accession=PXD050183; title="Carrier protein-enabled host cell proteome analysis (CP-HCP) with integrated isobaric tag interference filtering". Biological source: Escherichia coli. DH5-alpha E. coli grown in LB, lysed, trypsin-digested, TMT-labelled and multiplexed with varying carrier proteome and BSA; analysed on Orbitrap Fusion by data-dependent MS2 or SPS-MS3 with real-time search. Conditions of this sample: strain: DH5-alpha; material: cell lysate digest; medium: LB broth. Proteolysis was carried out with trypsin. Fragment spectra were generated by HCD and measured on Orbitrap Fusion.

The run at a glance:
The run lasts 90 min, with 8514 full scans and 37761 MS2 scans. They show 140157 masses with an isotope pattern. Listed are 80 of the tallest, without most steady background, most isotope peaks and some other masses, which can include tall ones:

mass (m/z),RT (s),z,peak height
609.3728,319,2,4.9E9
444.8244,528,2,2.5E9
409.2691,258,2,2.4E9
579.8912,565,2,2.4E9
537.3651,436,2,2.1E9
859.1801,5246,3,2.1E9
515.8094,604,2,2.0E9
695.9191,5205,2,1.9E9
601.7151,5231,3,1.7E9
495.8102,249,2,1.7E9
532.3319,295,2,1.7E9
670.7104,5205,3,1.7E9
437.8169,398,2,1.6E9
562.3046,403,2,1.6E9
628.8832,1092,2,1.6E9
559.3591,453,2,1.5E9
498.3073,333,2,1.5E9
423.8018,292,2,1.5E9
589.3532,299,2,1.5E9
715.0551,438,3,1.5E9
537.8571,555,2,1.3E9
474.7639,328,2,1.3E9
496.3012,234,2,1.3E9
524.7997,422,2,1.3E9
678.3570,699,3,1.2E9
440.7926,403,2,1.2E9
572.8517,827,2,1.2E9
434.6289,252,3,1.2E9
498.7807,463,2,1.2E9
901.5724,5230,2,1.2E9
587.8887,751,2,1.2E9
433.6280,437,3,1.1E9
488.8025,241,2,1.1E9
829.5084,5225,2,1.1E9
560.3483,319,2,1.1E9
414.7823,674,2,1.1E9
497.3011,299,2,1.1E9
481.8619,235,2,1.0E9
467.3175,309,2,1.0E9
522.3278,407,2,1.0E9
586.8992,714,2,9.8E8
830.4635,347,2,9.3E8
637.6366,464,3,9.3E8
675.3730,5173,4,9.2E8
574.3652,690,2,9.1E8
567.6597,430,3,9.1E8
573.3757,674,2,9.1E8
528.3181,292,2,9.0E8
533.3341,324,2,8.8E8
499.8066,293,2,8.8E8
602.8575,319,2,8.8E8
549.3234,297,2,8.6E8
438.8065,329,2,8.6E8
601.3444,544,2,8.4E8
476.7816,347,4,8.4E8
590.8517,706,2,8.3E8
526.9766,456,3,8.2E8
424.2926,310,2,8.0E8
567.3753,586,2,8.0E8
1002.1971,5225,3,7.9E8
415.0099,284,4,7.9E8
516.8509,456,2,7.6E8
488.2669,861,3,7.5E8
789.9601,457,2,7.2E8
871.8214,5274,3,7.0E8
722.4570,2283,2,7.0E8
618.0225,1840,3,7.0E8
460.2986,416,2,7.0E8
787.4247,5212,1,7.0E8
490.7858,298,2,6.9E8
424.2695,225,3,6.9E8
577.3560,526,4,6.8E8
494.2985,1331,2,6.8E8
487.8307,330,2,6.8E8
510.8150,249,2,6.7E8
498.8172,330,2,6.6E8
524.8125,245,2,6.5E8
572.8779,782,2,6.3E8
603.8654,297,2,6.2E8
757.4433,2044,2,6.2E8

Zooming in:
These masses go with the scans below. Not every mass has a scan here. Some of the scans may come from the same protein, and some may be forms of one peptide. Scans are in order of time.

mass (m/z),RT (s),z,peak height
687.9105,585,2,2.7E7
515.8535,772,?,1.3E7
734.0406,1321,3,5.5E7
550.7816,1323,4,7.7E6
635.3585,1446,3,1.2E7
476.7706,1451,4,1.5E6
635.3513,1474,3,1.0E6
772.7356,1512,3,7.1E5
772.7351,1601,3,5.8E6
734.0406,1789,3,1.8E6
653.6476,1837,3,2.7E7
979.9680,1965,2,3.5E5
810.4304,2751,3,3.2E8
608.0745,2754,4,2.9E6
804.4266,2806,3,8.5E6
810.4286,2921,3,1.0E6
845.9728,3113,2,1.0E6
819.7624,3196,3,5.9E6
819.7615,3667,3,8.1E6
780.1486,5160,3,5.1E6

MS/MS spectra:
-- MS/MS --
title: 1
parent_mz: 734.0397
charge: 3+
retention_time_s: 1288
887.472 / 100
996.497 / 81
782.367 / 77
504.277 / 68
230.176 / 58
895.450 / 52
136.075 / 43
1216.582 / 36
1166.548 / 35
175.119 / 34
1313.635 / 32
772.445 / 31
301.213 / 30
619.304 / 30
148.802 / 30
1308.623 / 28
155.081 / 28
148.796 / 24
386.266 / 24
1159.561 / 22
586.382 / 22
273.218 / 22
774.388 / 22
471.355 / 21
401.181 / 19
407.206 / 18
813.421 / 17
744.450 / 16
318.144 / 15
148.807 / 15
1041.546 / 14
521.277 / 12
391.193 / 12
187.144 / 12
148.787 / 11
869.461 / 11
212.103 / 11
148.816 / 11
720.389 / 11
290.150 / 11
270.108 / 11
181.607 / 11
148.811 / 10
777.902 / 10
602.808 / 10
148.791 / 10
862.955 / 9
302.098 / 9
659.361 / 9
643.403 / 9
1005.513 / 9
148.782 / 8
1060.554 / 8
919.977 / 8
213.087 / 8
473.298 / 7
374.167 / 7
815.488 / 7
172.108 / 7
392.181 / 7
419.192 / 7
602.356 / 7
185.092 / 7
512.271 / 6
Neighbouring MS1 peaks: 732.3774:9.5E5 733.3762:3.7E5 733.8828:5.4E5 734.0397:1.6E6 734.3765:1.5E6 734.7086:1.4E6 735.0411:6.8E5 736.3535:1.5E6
Leading candidate: LK[+229.1629]DGEDPGYTLYDLSER
Reliability: confident
Annotated peaks:
175.119	y1
391.193	y3
504.277	y4
619.304	y5
782.367	y6
895.450	y7
996.497	y8
1159.561	y9
1216.582	y10
1313.635	y11
471.355	b2
586.382	b3
643.403	b4
772.445	b5
887.472	b6
1041.546	b8
521.277	b8^2+
602.808	b9^2+
374.167	y3-17
869.461	b6-18
512.271	b8-18^2+
155.081	internal-PG
185.092	internal-DP-28
213.087	internal-DP
270.108	internal-DPG
302.098	internal-DGE
318.144	internal-PGY
392.181	internal-LYD
419.192	internal-PGYT
136.075	immonium Y

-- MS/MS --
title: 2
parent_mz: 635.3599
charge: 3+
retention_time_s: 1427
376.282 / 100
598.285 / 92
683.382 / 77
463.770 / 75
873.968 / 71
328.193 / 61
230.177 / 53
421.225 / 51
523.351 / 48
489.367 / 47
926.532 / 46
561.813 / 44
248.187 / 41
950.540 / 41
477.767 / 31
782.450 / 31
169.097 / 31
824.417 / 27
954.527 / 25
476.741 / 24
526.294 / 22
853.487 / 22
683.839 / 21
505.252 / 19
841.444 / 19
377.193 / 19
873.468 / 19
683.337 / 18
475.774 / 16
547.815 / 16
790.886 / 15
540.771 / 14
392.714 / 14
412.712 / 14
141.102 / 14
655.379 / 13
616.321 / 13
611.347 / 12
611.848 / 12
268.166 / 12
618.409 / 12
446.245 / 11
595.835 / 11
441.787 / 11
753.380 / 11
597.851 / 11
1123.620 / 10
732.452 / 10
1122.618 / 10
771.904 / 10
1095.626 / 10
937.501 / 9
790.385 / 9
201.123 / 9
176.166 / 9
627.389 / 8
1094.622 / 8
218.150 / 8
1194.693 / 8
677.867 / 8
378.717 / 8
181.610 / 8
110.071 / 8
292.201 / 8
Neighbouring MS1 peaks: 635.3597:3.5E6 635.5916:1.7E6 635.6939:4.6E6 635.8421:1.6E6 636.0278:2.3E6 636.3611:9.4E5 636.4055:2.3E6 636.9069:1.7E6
Leading candidate: [+229.1629]-GRPDEGIPAVC[+57.0215]FK[+229.1629]
Reliability: confident
Annotated peaks:
376.282	y1
523.351	y2
683.382	y3
782.450	y4
853.487	y5
950.540	y6
475.774	y6^2+
655.379	b4
328.193	b4^2+
392.714	b5^2+
841.444	b6
421.225	b6^2+
954.527	b7
477.767	b7^2+
526.294	b8^2+
1122.618	b9
561.813	b9^2+
611.347	b10^2+
824.417	b6-17
412.712	b6-17^2+
937.501	b7-17
926.532	a7
1094.622	a9
141.102	internal-PA-28
169.097	internal-PA
268.166	internal-GIP
611.848	b10^2+ 13C
1095.626	a9 13C
1123.620	b9 13C

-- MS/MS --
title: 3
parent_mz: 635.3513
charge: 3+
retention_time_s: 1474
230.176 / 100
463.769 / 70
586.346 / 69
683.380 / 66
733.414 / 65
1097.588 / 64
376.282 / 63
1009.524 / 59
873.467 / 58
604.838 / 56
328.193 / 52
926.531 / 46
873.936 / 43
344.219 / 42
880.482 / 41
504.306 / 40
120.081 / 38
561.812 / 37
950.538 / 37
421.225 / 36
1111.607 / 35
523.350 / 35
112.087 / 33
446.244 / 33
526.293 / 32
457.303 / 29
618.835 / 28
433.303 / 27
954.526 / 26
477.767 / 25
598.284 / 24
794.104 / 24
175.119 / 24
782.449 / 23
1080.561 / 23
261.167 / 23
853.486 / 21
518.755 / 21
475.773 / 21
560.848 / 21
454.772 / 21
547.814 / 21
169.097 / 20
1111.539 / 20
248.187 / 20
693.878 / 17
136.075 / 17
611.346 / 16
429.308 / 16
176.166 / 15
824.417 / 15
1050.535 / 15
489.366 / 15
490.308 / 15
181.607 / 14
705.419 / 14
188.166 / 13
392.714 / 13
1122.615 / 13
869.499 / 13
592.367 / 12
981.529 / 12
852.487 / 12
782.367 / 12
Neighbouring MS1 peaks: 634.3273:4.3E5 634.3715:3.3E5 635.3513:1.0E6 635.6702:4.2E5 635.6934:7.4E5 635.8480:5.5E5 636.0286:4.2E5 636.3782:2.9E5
The same precursor as scan 2. The peaks in common include scan 2's b10^2+, y1, y2, y3, y4, y5, y6 and y6^2+.
Leading candidate: [+229.1629]-GRPDEGIPAVC[+57.0215]FK[+229.1629]
Reliability: fairly confident
Annotated peaks:
376.282	y1
523.350	y2
683.380	y3
782.449	y4
853.486	y5
950.538	y6
475.773	y6^2+
328.193	b4^2+
392.714	b5^2+
421.225	b6^2+
954.526	b7
477.767	b7^2+
526.293	b8^2+
1122.615	b9
561.812	b9^2+
611.346	b10^2+
824.417	b6-17
926.531	a7
112.087	immonium R-17
120.081	immonium F

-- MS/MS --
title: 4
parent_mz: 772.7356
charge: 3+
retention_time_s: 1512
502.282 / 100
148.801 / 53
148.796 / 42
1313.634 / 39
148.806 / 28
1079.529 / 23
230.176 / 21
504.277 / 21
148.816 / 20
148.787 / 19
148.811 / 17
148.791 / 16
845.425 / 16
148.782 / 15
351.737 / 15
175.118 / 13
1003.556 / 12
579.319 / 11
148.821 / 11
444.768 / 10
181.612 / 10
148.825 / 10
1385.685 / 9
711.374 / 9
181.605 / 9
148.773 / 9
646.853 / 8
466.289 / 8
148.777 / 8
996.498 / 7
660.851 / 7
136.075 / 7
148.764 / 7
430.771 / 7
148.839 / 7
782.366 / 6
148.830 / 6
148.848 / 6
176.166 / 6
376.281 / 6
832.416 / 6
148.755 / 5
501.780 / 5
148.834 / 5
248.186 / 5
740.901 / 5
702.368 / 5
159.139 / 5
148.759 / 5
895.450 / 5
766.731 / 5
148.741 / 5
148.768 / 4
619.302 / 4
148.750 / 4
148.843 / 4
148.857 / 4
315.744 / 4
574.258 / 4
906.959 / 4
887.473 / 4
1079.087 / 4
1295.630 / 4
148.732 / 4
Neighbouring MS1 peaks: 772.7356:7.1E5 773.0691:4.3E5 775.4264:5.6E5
Relative to scan 1, the neutral mass is about 116.09 Da heavier. Recurring here: that scan's y1, y4, y5, y6, y7, y8 and y11. Shifted by that mass, divided by the ion's charge: scan 1's b6 to 1003.556 (b5 here), b8^2+ to 579.319 (b7^2+ here), b9^2+ to 660.851 (b8^2+ here).
Leading candidate: [+229.1629]-K[+229.1629]DGEDPGYTLYDLSER
Reliability: confident
Annotated peaks:
175.118	y1
504.277	y4
619.302	y5
782.366	y6
895.450	y7
996.498	y8
1313.634	y11
351.737	b2^2+
444.768	b4^2+
1003.556	b5
502.282	b5^2+
579.319	b7^2+
660.851	b8^2+
711.374	b9^2+
906.959	b12^2+
1295.630	y11-18
702.368	b9-18^2+
766.731	precursor-18^3+
136.075	immonium Y

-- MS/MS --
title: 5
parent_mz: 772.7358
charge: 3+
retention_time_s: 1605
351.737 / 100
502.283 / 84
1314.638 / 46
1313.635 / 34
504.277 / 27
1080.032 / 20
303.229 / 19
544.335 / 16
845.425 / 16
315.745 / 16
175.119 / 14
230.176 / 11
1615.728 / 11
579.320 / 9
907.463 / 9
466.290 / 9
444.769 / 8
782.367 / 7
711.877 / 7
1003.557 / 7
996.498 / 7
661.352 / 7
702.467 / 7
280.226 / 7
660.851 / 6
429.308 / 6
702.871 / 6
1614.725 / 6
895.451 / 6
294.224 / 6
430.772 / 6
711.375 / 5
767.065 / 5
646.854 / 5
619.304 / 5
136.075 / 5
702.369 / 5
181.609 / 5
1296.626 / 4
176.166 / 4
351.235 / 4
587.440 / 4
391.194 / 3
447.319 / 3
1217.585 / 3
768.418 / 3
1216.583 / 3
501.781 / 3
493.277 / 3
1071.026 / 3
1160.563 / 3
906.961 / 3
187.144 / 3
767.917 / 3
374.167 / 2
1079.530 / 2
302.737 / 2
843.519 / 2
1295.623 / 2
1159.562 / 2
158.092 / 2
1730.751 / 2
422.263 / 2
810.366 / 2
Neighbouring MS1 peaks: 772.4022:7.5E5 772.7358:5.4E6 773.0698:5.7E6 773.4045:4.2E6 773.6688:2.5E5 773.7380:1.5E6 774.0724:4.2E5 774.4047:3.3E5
Same precursor as scan 4, but 2 min later. The peaks in common include that scan's b12^2+, y1, y4, y5, y6, y7, y8 and y11.
Leading candidate: [+229.1629]-K[+229.1629]DGEDPGYTLYDLSER
Reliability: confident
Annotated peaks:
175.119	y1
391.194	y3
504.277	y4
619.304	y5
782.367	y6
895.451	y7
996.498	y8
1159.562	y9
1216.583	y10
1313.635	y11
1614.725	y14
351.737	b2^2+
444.769	b4^2+
1003.557	b5
502.283	b5^2+
579.320	b7^2+
660.851	b8^2+
711.375	b9^2+
767.917	b10^2+
906.961	b12^2+
158.092	y1-17
374.167	y3-17
1295.623	y11-18
1296.626	y11-17
493.277	b5-18^2+
702.369	b9-18^2+
767.065	precursor-17^3+
136.075	immonium Y
661.352	b8^2+ 13C
702.871	b9-18^2+ 13C
711.877	b9^2+ 13C
768.418	b10^2+ 13C
1160.563	y9 13C
1217.585	y10 13C
1314.638	y11 13C
1615.728	y14 13C

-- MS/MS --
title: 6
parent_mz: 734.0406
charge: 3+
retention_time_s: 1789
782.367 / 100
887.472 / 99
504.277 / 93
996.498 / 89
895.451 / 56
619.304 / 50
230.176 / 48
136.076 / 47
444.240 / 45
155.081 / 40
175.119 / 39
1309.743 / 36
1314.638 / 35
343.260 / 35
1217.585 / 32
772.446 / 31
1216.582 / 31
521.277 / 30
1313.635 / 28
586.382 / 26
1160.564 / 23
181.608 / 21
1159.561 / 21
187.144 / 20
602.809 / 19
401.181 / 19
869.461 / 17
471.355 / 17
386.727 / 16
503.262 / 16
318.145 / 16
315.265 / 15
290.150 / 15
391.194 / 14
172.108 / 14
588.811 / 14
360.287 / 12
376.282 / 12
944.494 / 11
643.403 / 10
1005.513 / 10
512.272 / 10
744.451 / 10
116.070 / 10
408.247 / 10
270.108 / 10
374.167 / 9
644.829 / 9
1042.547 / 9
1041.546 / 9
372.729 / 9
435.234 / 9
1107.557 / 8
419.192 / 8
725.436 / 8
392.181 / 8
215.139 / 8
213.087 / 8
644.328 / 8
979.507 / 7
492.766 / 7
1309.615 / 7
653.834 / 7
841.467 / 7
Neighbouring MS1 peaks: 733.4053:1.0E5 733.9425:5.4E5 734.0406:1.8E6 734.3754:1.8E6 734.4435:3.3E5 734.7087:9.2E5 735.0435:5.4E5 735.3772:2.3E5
Same precursor as scan 1, but 8 min later. The peaks in common include that scan's y4, y5, y6, y7, y8, y9, y10 and y11.
Leading candidate: LK[+229.1629]DGEDPGYTLYDLSER
Reliability: confident
Annotated peaks:
175.119	y1
391.194	y3
504.277	y4
619.304	y5
782.367	y6
895.451	y7
996.498	y8
1159.561	y9
1216.582	y10
1313.635	y11
471.355	b2
586.382	b3
643.403	b4
772.446	b5
386.727	b5^2+
887.472	b6
444.240	b6^2+
492.766	b7^2+
1041.546	b8
521.277	b8^2+
602.809	b9^2+
374.167	y3-17
869.461	b6-18
435.234	b6-18^2+
512.272	b8-18^2+
644.328	b10-18^2+
644.829	b10-17^2+
744.451	a5
155.081	internal-PG
187.144	internal-TL-28
213.087	internal-DP
215.139	internal-TL
270.108	internal-DPG
318.145	internal-PGY
392.181	internal-LYD
419.192	internal-PGYT
136.076	immonium Y
1042.547	b8 13C
1160.564	y9 13C
1217.585	y10 13C
1314.638	y11 13C

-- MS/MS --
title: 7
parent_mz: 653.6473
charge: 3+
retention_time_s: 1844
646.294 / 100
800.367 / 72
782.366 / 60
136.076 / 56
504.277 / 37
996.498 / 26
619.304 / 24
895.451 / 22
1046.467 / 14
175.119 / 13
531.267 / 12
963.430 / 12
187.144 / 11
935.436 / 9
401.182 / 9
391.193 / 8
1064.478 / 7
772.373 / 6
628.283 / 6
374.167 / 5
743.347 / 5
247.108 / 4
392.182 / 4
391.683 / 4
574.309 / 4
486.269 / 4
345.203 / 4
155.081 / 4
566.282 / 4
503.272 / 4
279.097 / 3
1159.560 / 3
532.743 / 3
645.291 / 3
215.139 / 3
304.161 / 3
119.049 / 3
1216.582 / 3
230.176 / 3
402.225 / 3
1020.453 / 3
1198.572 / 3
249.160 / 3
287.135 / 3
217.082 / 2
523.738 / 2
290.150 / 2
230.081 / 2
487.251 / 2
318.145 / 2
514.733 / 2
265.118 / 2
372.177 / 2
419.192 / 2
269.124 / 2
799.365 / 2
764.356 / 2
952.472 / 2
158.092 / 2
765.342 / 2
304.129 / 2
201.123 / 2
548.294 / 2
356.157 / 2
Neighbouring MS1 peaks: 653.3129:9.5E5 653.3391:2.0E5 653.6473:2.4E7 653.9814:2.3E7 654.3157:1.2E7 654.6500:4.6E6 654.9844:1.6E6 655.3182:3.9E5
Against scan 1, the neutral mass is about 241.18 Da lighter. The peaks in common include that scan's y3, y4, y5, y6, y7, y8, y9 and y10. Moved by the same mass: scan 1's b4 to 402.225 (b2 here), b5 to 531.267 (b3 here), b6 to 646.294 (b4 here), b8 to 800.367 (b6 here).
Leading candidate: [+229.1629]-DGEDPGYTLYDLSER
Reliability: confident
Annotated peaks:
175.119	y1
304.161	y2
391.193	y3
504.277	y4
619.304	y5
782.366	y6
391.683	y6^2+
895.451	y7
996.498	y8
1159.560	y9
1216.582	y10
402.225	b2
531.267	b3
646.294	b4
743.347	b5
800.367	b6
963.430	b7
1064.478	b8
158.092	y1-17
287.135	y2-17
374.167	y3-17
486.269	y4-18
487.251	y4-17
764.356	y6-18
765.342	y6-17
1198.572	y10-18
799.365	y14-17^2+
628.283	b4-18
1046.467	b8-18
503.272	a3
935.436	a7
155.081	internal-PG
187.144	internal-TL-28
201.123	internal-LS
215.139	internal-TL
217.082	internal-SE
247.108	internal-YT-18
265.118	internal-YT
279.097	internal-YD
318.145	internal-PGY
392.182	internal-LYD
419.192	internal-PGYT
136.076	immonium Y

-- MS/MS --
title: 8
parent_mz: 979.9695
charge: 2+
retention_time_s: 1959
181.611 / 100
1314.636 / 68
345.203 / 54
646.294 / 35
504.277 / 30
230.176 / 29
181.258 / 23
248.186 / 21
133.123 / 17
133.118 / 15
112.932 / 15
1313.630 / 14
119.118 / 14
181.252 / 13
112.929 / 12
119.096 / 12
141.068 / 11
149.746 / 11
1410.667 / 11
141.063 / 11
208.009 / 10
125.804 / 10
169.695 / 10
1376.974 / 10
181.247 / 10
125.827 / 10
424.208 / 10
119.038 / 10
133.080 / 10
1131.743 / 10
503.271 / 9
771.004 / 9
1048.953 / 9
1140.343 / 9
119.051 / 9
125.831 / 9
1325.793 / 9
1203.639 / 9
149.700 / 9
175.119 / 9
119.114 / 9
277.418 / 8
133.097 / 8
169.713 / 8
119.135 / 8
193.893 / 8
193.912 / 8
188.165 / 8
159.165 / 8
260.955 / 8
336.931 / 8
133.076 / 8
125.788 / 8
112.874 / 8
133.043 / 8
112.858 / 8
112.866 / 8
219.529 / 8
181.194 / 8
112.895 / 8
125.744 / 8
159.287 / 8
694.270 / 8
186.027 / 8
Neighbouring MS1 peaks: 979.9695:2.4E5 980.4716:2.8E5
Same neutral mass as scan 7, at another charge, but 2 min later. Recurring here: that scan's b4, y1 and y4.
Leading candidate: [+229.1629]-DGEDPGYTLYDLSER
Reliability: fairly confident
Annotated peaks:
175.119	y1
504.277	y4
1313.630	y11
345.203	b1
646.294	b4
1410.667	y12-18
503.271	a3

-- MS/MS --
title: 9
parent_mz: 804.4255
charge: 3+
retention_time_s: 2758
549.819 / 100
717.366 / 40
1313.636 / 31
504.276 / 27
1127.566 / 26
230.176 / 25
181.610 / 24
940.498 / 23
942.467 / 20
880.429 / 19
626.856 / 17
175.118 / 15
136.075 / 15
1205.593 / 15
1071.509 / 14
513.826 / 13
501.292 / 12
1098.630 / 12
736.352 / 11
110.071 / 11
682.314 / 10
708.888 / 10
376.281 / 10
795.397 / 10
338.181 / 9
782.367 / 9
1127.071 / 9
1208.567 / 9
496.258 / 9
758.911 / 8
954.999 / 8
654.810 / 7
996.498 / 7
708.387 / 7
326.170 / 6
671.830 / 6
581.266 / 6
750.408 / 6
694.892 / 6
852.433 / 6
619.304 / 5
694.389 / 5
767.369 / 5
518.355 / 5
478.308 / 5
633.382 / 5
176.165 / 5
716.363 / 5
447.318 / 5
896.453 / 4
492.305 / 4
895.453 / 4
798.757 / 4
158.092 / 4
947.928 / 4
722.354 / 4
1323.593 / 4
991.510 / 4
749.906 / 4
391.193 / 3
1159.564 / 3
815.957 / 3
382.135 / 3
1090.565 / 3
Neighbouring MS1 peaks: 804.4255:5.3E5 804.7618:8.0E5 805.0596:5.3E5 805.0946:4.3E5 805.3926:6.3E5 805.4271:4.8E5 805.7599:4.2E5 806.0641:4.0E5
Leading candidate: [+229.1629]-LK[+229.1629]D[-18.0106]GEDPGYTLYDLSER
Reliability: tentative
Lower-ranked matches: [+229.1629]-LK[+229.1629]DGE[-18.0106]DPGYTLYDLSER [doubtful]; [+229.1629]-LK[+229.1629]DGED[-18.0106]PGYTLYDLSER [doubtful]
Localization is not certain.
Annotated peaks (first sequence):
175.118	y1
391.193	y3
504.276	y4
619.304	y5
782.367	y6
895.453	y7
996.498	y8
1159.564	y9
1313.636	y11
492.305	b5^2+
1098.630	b6
549.819	b6^2+
626.856	b8^2+
708.387	b9^2+
758.911	b10^2+
158.092	y1-17
749.906	b10-18^2+
798.757	precursor-17^3+
136.075	immonium Y
708.888	b9^2+ 13C
750.408	b10-18^2+ 13C
896.453	y7 13C

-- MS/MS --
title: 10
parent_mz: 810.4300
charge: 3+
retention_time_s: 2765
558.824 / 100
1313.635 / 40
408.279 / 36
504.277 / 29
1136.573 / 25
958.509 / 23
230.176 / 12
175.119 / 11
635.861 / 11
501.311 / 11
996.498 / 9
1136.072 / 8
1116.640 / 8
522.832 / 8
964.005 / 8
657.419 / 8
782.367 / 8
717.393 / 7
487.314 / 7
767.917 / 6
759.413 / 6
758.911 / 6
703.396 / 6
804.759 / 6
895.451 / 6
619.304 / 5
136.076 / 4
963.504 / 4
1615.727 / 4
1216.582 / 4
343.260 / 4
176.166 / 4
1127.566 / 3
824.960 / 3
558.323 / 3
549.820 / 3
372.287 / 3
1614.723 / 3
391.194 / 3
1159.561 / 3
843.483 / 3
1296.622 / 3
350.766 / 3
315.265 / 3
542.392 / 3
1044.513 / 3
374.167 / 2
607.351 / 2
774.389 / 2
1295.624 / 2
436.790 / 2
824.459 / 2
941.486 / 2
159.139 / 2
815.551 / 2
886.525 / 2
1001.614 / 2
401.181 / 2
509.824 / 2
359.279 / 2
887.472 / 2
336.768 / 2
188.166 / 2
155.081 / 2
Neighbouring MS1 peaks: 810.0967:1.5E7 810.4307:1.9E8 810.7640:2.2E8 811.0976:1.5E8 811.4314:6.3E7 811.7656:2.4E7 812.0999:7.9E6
Against scan 6, the neutral mass is about 229.17 Da heavier. Shared peaks include that scan's y4, y5, y6, y7, y8, y9, y10 and y11. Moved by the same mass, divided by the ion's charge: scan 6's b3 to 815.551, b5 to 1001.614, b5^2+ to 501.311, b6 to 1116.640, b6^2+ to 558.824.
Leading candidate: [+229.1629]-LK[+229.1629]DGEDPGYTLYDLSER
Reliability: confident
Annotated peaks:
175.119	y1
391.194	y3
504.277	y4
619.304	y5
782.367	y6
895.451	y7
996.498	y8
1159.561	y9
1216.582	y10
1313.635	y11
1614.723	y14
343.260	b1
350.766	b2^2+
815.551	b3
408.279	b3^2+
436.790	b4^2+
1001.614	b5
501.311	b5^2+
1116.640	b6
558.824	b6^2+
607.351	b7^2+
635.861	b8^2+
717.393	b9^2+
767.917	b10^2+
824.459	b11^2+
963.504	b13^2+
374.167	y3-17
1295.624	y11-18
1296.622	y11-17
549.820	b6-18^2+
758.911	b10-18^2+
759.413	b10-17^2+
315.265	a1
804.759	precursor-17^3+
155.081	internal-PG
136.076	immonium Y
824.960	b11^2+ 13C
964.005	b13^2+ 13C
1615.727	y14 13C

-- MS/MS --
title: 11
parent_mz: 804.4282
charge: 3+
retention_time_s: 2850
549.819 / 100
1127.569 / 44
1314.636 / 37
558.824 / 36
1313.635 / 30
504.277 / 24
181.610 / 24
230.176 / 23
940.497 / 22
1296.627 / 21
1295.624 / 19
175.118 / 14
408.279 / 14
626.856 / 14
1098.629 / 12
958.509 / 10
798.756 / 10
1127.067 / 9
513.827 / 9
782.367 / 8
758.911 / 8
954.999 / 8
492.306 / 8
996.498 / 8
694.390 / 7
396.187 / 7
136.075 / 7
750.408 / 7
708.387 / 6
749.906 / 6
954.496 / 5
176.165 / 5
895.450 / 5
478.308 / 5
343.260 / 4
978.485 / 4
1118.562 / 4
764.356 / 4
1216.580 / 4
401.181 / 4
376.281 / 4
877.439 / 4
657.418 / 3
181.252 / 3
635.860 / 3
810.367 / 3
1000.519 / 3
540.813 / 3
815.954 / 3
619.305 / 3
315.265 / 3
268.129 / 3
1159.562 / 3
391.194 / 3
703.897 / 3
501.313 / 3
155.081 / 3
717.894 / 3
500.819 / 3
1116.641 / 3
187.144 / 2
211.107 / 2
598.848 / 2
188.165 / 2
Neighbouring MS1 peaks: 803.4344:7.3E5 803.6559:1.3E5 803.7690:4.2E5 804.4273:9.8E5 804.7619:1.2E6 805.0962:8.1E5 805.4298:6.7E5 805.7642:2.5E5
Leading candidate: no peptide assigned

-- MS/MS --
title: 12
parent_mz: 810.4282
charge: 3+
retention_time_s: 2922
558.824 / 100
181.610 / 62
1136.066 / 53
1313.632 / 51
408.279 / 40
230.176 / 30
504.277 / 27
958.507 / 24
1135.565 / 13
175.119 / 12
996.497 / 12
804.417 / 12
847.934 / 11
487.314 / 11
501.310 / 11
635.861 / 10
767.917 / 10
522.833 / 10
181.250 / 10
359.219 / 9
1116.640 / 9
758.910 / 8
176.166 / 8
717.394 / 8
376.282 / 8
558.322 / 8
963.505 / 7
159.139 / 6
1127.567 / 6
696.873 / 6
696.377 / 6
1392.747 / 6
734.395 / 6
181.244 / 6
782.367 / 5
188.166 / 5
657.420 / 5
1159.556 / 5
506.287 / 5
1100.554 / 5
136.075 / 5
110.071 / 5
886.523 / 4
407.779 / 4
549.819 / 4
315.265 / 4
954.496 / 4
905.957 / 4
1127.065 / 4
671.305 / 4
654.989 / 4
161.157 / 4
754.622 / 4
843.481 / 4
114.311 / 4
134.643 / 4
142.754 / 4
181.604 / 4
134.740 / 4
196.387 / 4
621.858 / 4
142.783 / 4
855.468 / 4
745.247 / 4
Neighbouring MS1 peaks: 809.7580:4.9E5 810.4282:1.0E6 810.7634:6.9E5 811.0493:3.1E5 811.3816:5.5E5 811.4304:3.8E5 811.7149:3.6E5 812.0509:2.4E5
Same precursor as scan 10, but 3 min later. The peaks in common include that scan's b10^2+, b13^2+, y1, y4, y6, y8, y9 and y11.
Leading candidate: [+229.1629]-LK[+229.1629]DGEDPGYTLYDLSER
Reliability: confident
Annotated peaks:
175.119	y1
504.277	y4
782.367	y6
996.497	y8
1159.556	y9
1313.632	y11
408.279	b3^2+
501.310	b5^2+
1116.640	b6
558.824	b6^2+
635.861	b8^2+
717.394	b9^2+
767.917	b10^2+
963.505	b13^2+
549.819	b6-18^2+
758.910	b10-18^2+
954.496	b13-18^2+
315.265	a1
804.417	precursor-18^3+
136.075	immonium Y

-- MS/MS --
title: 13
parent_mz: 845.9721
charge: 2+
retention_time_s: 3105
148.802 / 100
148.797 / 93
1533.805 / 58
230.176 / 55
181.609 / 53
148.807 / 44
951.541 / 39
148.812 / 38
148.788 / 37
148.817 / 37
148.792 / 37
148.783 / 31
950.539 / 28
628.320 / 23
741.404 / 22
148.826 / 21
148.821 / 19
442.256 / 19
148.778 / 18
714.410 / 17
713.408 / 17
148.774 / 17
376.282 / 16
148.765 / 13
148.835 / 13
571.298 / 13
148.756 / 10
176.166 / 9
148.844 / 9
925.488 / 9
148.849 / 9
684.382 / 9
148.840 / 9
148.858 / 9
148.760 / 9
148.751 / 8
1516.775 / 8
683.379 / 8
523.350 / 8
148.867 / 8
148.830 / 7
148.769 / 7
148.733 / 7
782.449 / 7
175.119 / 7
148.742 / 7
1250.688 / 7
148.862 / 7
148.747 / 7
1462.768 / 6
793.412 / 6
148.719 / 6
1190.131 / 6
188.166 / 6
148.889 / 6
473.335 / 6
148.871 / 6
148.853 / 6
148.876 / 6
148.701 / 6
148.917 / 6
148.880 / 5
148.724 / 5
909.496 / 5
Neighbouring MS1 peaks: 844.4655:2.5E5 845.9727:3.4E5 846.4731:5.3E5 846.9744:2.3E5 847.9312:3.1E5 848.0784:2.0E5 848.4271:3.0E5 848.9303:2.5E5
Relative to scan 3, this peptide measures about 213.10 Da lighter. Recurring here: that scan's y1, y2, y3, y4 and y6. Moved by the same mass: scan 3's b9 to 909.496 (b7 here).
Leading candidate: [+229.1629]-PDEGIPAVC[+57.0215]FK[+229.1629]
Reliability: fairly confident
Annotated peaks:
376.282	y1
523.350	y2
683.379	y3
782.449	y4
950.539	y6
442.256	b2
571.298	b3
628.320	b4
741.404	b5
909.496	b7
713.408	a5

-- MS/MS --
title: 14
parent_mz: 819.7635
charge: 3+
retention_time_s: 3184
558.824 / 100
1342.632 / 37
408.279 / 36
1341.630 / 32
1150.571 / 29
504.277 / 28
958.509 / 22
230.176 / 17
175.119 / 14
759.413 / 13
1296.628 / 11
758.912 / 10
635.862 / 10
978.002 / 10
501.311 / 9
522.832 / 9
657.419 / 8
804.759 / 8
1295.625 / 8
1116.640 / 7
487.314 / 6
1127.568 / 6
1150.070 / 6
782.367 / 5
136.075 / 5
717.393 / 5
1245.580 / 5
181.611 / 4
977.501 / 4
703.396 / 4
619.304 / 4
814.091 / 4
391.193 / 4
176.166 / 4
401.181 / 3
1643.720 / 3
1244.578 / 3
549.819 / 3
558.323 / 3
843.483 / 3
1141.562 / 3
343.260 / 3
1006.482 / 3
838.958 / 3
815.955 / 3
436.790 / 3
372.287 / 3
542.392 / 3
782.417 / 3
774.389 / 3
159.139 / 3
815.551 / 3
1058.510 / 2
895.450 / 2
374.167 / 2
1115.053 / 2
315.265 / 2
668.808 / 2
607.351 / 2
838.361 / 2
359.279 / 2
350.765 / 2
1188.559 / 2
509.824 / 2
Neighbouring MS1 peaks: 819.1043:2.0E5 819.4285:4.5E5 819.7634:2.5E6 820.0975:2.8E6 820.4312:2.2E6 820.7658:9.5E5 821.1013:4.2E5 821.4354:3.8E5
Compared with scan 10, the neutral mass is about 28.00 Da heavier. Shared peaks include that scan's b8^2+, b9^2+, y1, y3, y4, y5, y6 and y7. Shifted by that mass, divided by the ion's charge: scan 10's b13^2+ to 977.501, y10 to 1244.578, y11 to 1341.630.
Leading candidate: [+229.1629]-LK[+229.1629]DGEDPGYT[+27.9949]LYDLSER
Reliability: fairly confident
Annotated peaks:
175.119	y1
391.193	y3
504.277	y4
619.304	y5
782.367	y6
895.450	y7
1244.578	y10
1341.630	y11
343.260	b1
350.765	b2^2+
815.551	b3
408.279	b3^2+
436.790	b4^2+
501.311	b5^2+
1116.640	b6
558.824	b6^2+
607.351	b7^2+
635.862	b8^2+
717.393	b9^2+
977.501	b13^2+
374.167	y3-17
1006.482	y8-18
549.819	b6-18^2+
315.265	a1
814.091	precursor-17^3+
136.075	immonium Y
978.002	b13^2+ 13C
1245.580	y10 13C
1342.632	y11 13C

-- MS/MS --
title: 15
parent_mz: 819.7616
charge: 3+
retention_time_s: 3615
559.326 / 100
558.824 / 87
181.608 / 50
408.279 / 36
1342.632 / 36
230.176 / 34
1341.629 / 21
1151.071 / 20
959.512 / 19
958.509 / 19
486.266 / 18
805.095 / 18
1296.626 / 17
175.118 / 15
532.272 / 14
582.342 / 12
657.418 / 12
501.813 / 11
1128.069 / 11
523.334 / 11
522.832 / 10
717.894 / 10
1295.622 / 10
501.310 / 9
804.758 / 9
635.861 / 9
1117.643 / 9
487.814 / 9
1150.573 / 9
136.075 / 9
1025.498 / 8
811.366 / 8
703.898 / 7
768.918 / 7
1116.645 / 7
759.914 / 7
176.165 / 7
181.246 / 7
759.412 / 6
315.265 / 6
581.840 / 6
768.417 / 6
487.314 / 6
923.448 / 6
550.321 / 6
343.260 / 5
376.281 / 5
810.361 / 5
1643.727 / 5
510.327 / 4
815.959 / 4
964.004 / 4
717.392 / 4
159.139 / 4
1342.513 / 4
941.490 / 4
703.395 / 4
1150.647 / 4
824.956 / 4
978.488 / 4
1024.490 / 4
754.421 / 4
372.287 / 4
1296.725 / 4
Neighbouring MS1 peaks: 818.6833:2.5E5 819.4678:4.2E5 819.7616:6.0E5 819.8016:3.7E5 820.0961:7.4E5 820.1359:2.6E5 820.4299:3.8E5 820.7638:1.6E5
Same precursor as scan 14, but 7 min later. A modification may sit on another residue here, which would move the fragments between the two sites. Recurring here: that scan's b3^2+, b5^2+, b6, b6^2+, b8^2+, b9^2+, y1 and y11.
Leading candidate: [+229.1629]-LK[+229.1629]DGEDPGYTLYDLS[+27.9949]ER
Reliability: fairly confident
Annotated peaks:
175.118	y1
532.272	y4
810.361	y6
923.448	y7
1024.490	y8
1341.629	y11
343.260	b1
408.279	b3^2+
501.310	b5^2+
1116.645	b6
558.824	b6^2+
635.861	b8^2+
717.392	b9^2+
759.412	b10-17^2+
815.959	b11-17^2+
315.265	a1
136.075	immonium Y
501.813	b5^2+ 13C
559.326	b6^2+ 13C
759.914	b10-17^2+ 13C
1117.643	b6 13C

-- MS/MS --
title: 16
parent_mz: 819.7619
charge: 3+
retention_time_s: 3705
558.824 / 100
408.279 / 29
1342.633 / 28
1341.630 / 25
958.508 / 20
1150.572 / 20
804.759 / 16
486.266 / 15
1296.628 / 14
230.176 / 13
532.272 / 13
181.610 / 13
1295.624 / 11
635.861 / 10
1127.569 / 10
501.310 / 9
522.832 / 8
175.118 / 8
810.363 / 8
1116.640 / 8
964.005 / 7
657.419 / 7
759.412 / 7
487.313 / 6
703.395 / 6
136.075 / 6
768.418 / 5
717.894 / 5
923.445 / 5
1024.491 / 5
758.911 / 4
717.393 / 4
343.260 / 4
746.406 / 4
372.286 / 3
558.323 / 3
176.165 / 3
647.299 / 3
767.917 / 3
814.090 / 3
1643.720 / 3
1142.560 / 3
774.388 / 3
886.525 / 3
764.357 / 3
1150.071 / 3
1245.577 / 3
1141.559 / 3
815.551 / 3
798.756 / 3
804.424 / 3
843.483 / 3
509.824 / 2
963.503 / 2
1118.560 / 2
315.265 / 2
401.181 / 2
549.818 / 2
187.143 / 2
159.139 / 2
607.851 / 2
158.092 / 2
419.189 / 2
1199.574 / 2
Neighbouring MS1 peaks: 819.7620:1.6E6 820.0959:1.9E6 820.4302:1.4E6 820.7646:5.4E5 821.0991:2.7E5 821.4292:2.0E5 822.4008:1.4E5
Same precursor as scan 15, but 2 min later. Recurring here: that scan's b8^2+, b9^2+, y1, y4, y6, y7, y8 and y11.
Leading candidate: [+229.1629]-LK[+229.1629]DGEDPGYTLYDLS[+27.9949]ER
Reliability: fairly confident
Annotated peaks:
175.118	y1
419.189	y3
532.272	y4
647.299	y5
810.363	y6
923.445	y7
1024.491	y8
1341.630	y11
343.260	b1
815.551	b3
408.279	b3^2+
501.310	b5^2+
1116.640	b6
558.824	b6^2+
635.861	b8^2+
717.393	b9^2+
767.917	b10^2+
963.503	b13^2+
158.092	y1-17
401.181	y3-18
549.818	b6-18^2+
758.911	b10-18^2+
759.412	b10-17^2+
315.265	a1
814.090	precursor-17^3+
136.075	immonium Y
717.894	b9^2+ 13C
768.418	b10^2+ 13C
1342.633	y11 13C

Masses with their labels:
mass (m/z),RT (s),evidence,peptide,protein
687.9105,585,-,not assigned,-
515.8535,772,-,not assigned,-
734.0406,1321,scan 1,LK[+229.1629]DGEDPGYTLYDLSER,gadB (or a close relative)
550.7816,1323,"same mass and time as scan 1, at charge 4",LK[+229.1629]DGEDPGYTLYDLSER,gadB (or a close relative)
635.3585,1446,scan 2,[+229.1629]-GRPDEGIPAVC[+57.0215]FK[+229.1629],gadB (or a close relative)
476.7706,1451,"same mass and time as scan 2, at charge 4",[+229.1629]-GRPDEGIPAVC[+57.0215]FK[+229.1629],gadB (or a close relative)
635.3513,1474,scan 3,[+229.1629]-GRPDEGIPAVC[+57.0215]FK[+229.1629],gadB (or a close relative)
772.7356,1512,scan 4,[+229.1629]-K[+229.1629]DGEDPGYTLYDLSER,gadB (or a close relative)
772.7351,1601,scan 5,[+229.1629]-K[+229.1629]DGEDPGYTLYDLSER,gadB (or a close relative)
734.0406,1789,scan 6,LK[+229.1629]DGEDPGYTLYDLSER,gadB (or a close relative)
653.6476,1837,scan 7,[+229.1629]-DGEDPGYTLYDLSER,gadB (or a close relative)
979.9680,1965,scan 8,[+229.1629]-DGEDPGYTLYDLSER,gadB (or a close relative)
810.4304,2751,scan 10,[+229.1629]-LK[+229.1629]DGEDPGYTLYDLSER,gadB (or a close relative)
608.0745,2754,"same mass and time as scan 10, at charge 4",[+229.1629]-LK[+229.1629]DGEDPGYTLYDLSER,gadB (or a close relative)
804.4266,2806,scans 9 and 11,[+229.1629]-LK[+229.1629]D[-18.0106]GEDPGYTLYDLSER (site uncertain),gadB (or a close relative)
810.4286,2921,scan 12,[+229.1629]-LK[+229.1629]DGEDPGYTLYDLSER,gadB (or a close relative)
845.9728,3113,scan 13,[+229.1629]-PDEGIPAVC[+57.0215]FK[+229.1629],gadB (or a close relative)
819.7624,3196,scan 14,[+229.1629]-LK[+229.1629]DGEDPGYT[+27.9949]LYDLSER,gadB (or a close relative)
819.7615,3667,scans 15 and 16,[+229.1629]-LK[+229.1629]DGEDPGYTLYDLS[+27.9949]ER,gadB (or a close relative)
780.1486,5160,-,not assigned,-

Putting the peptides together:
- Scans 1, 2, 3, 4, 5, 6, 7, 8, 9, 10, 12, 13, 14, 15 and 16: 5 peptides of Glutamate decarboxylase beta (gadB, P69911). These scans cover residues 369-398 of its 466 residues. Each could also come from a close relative.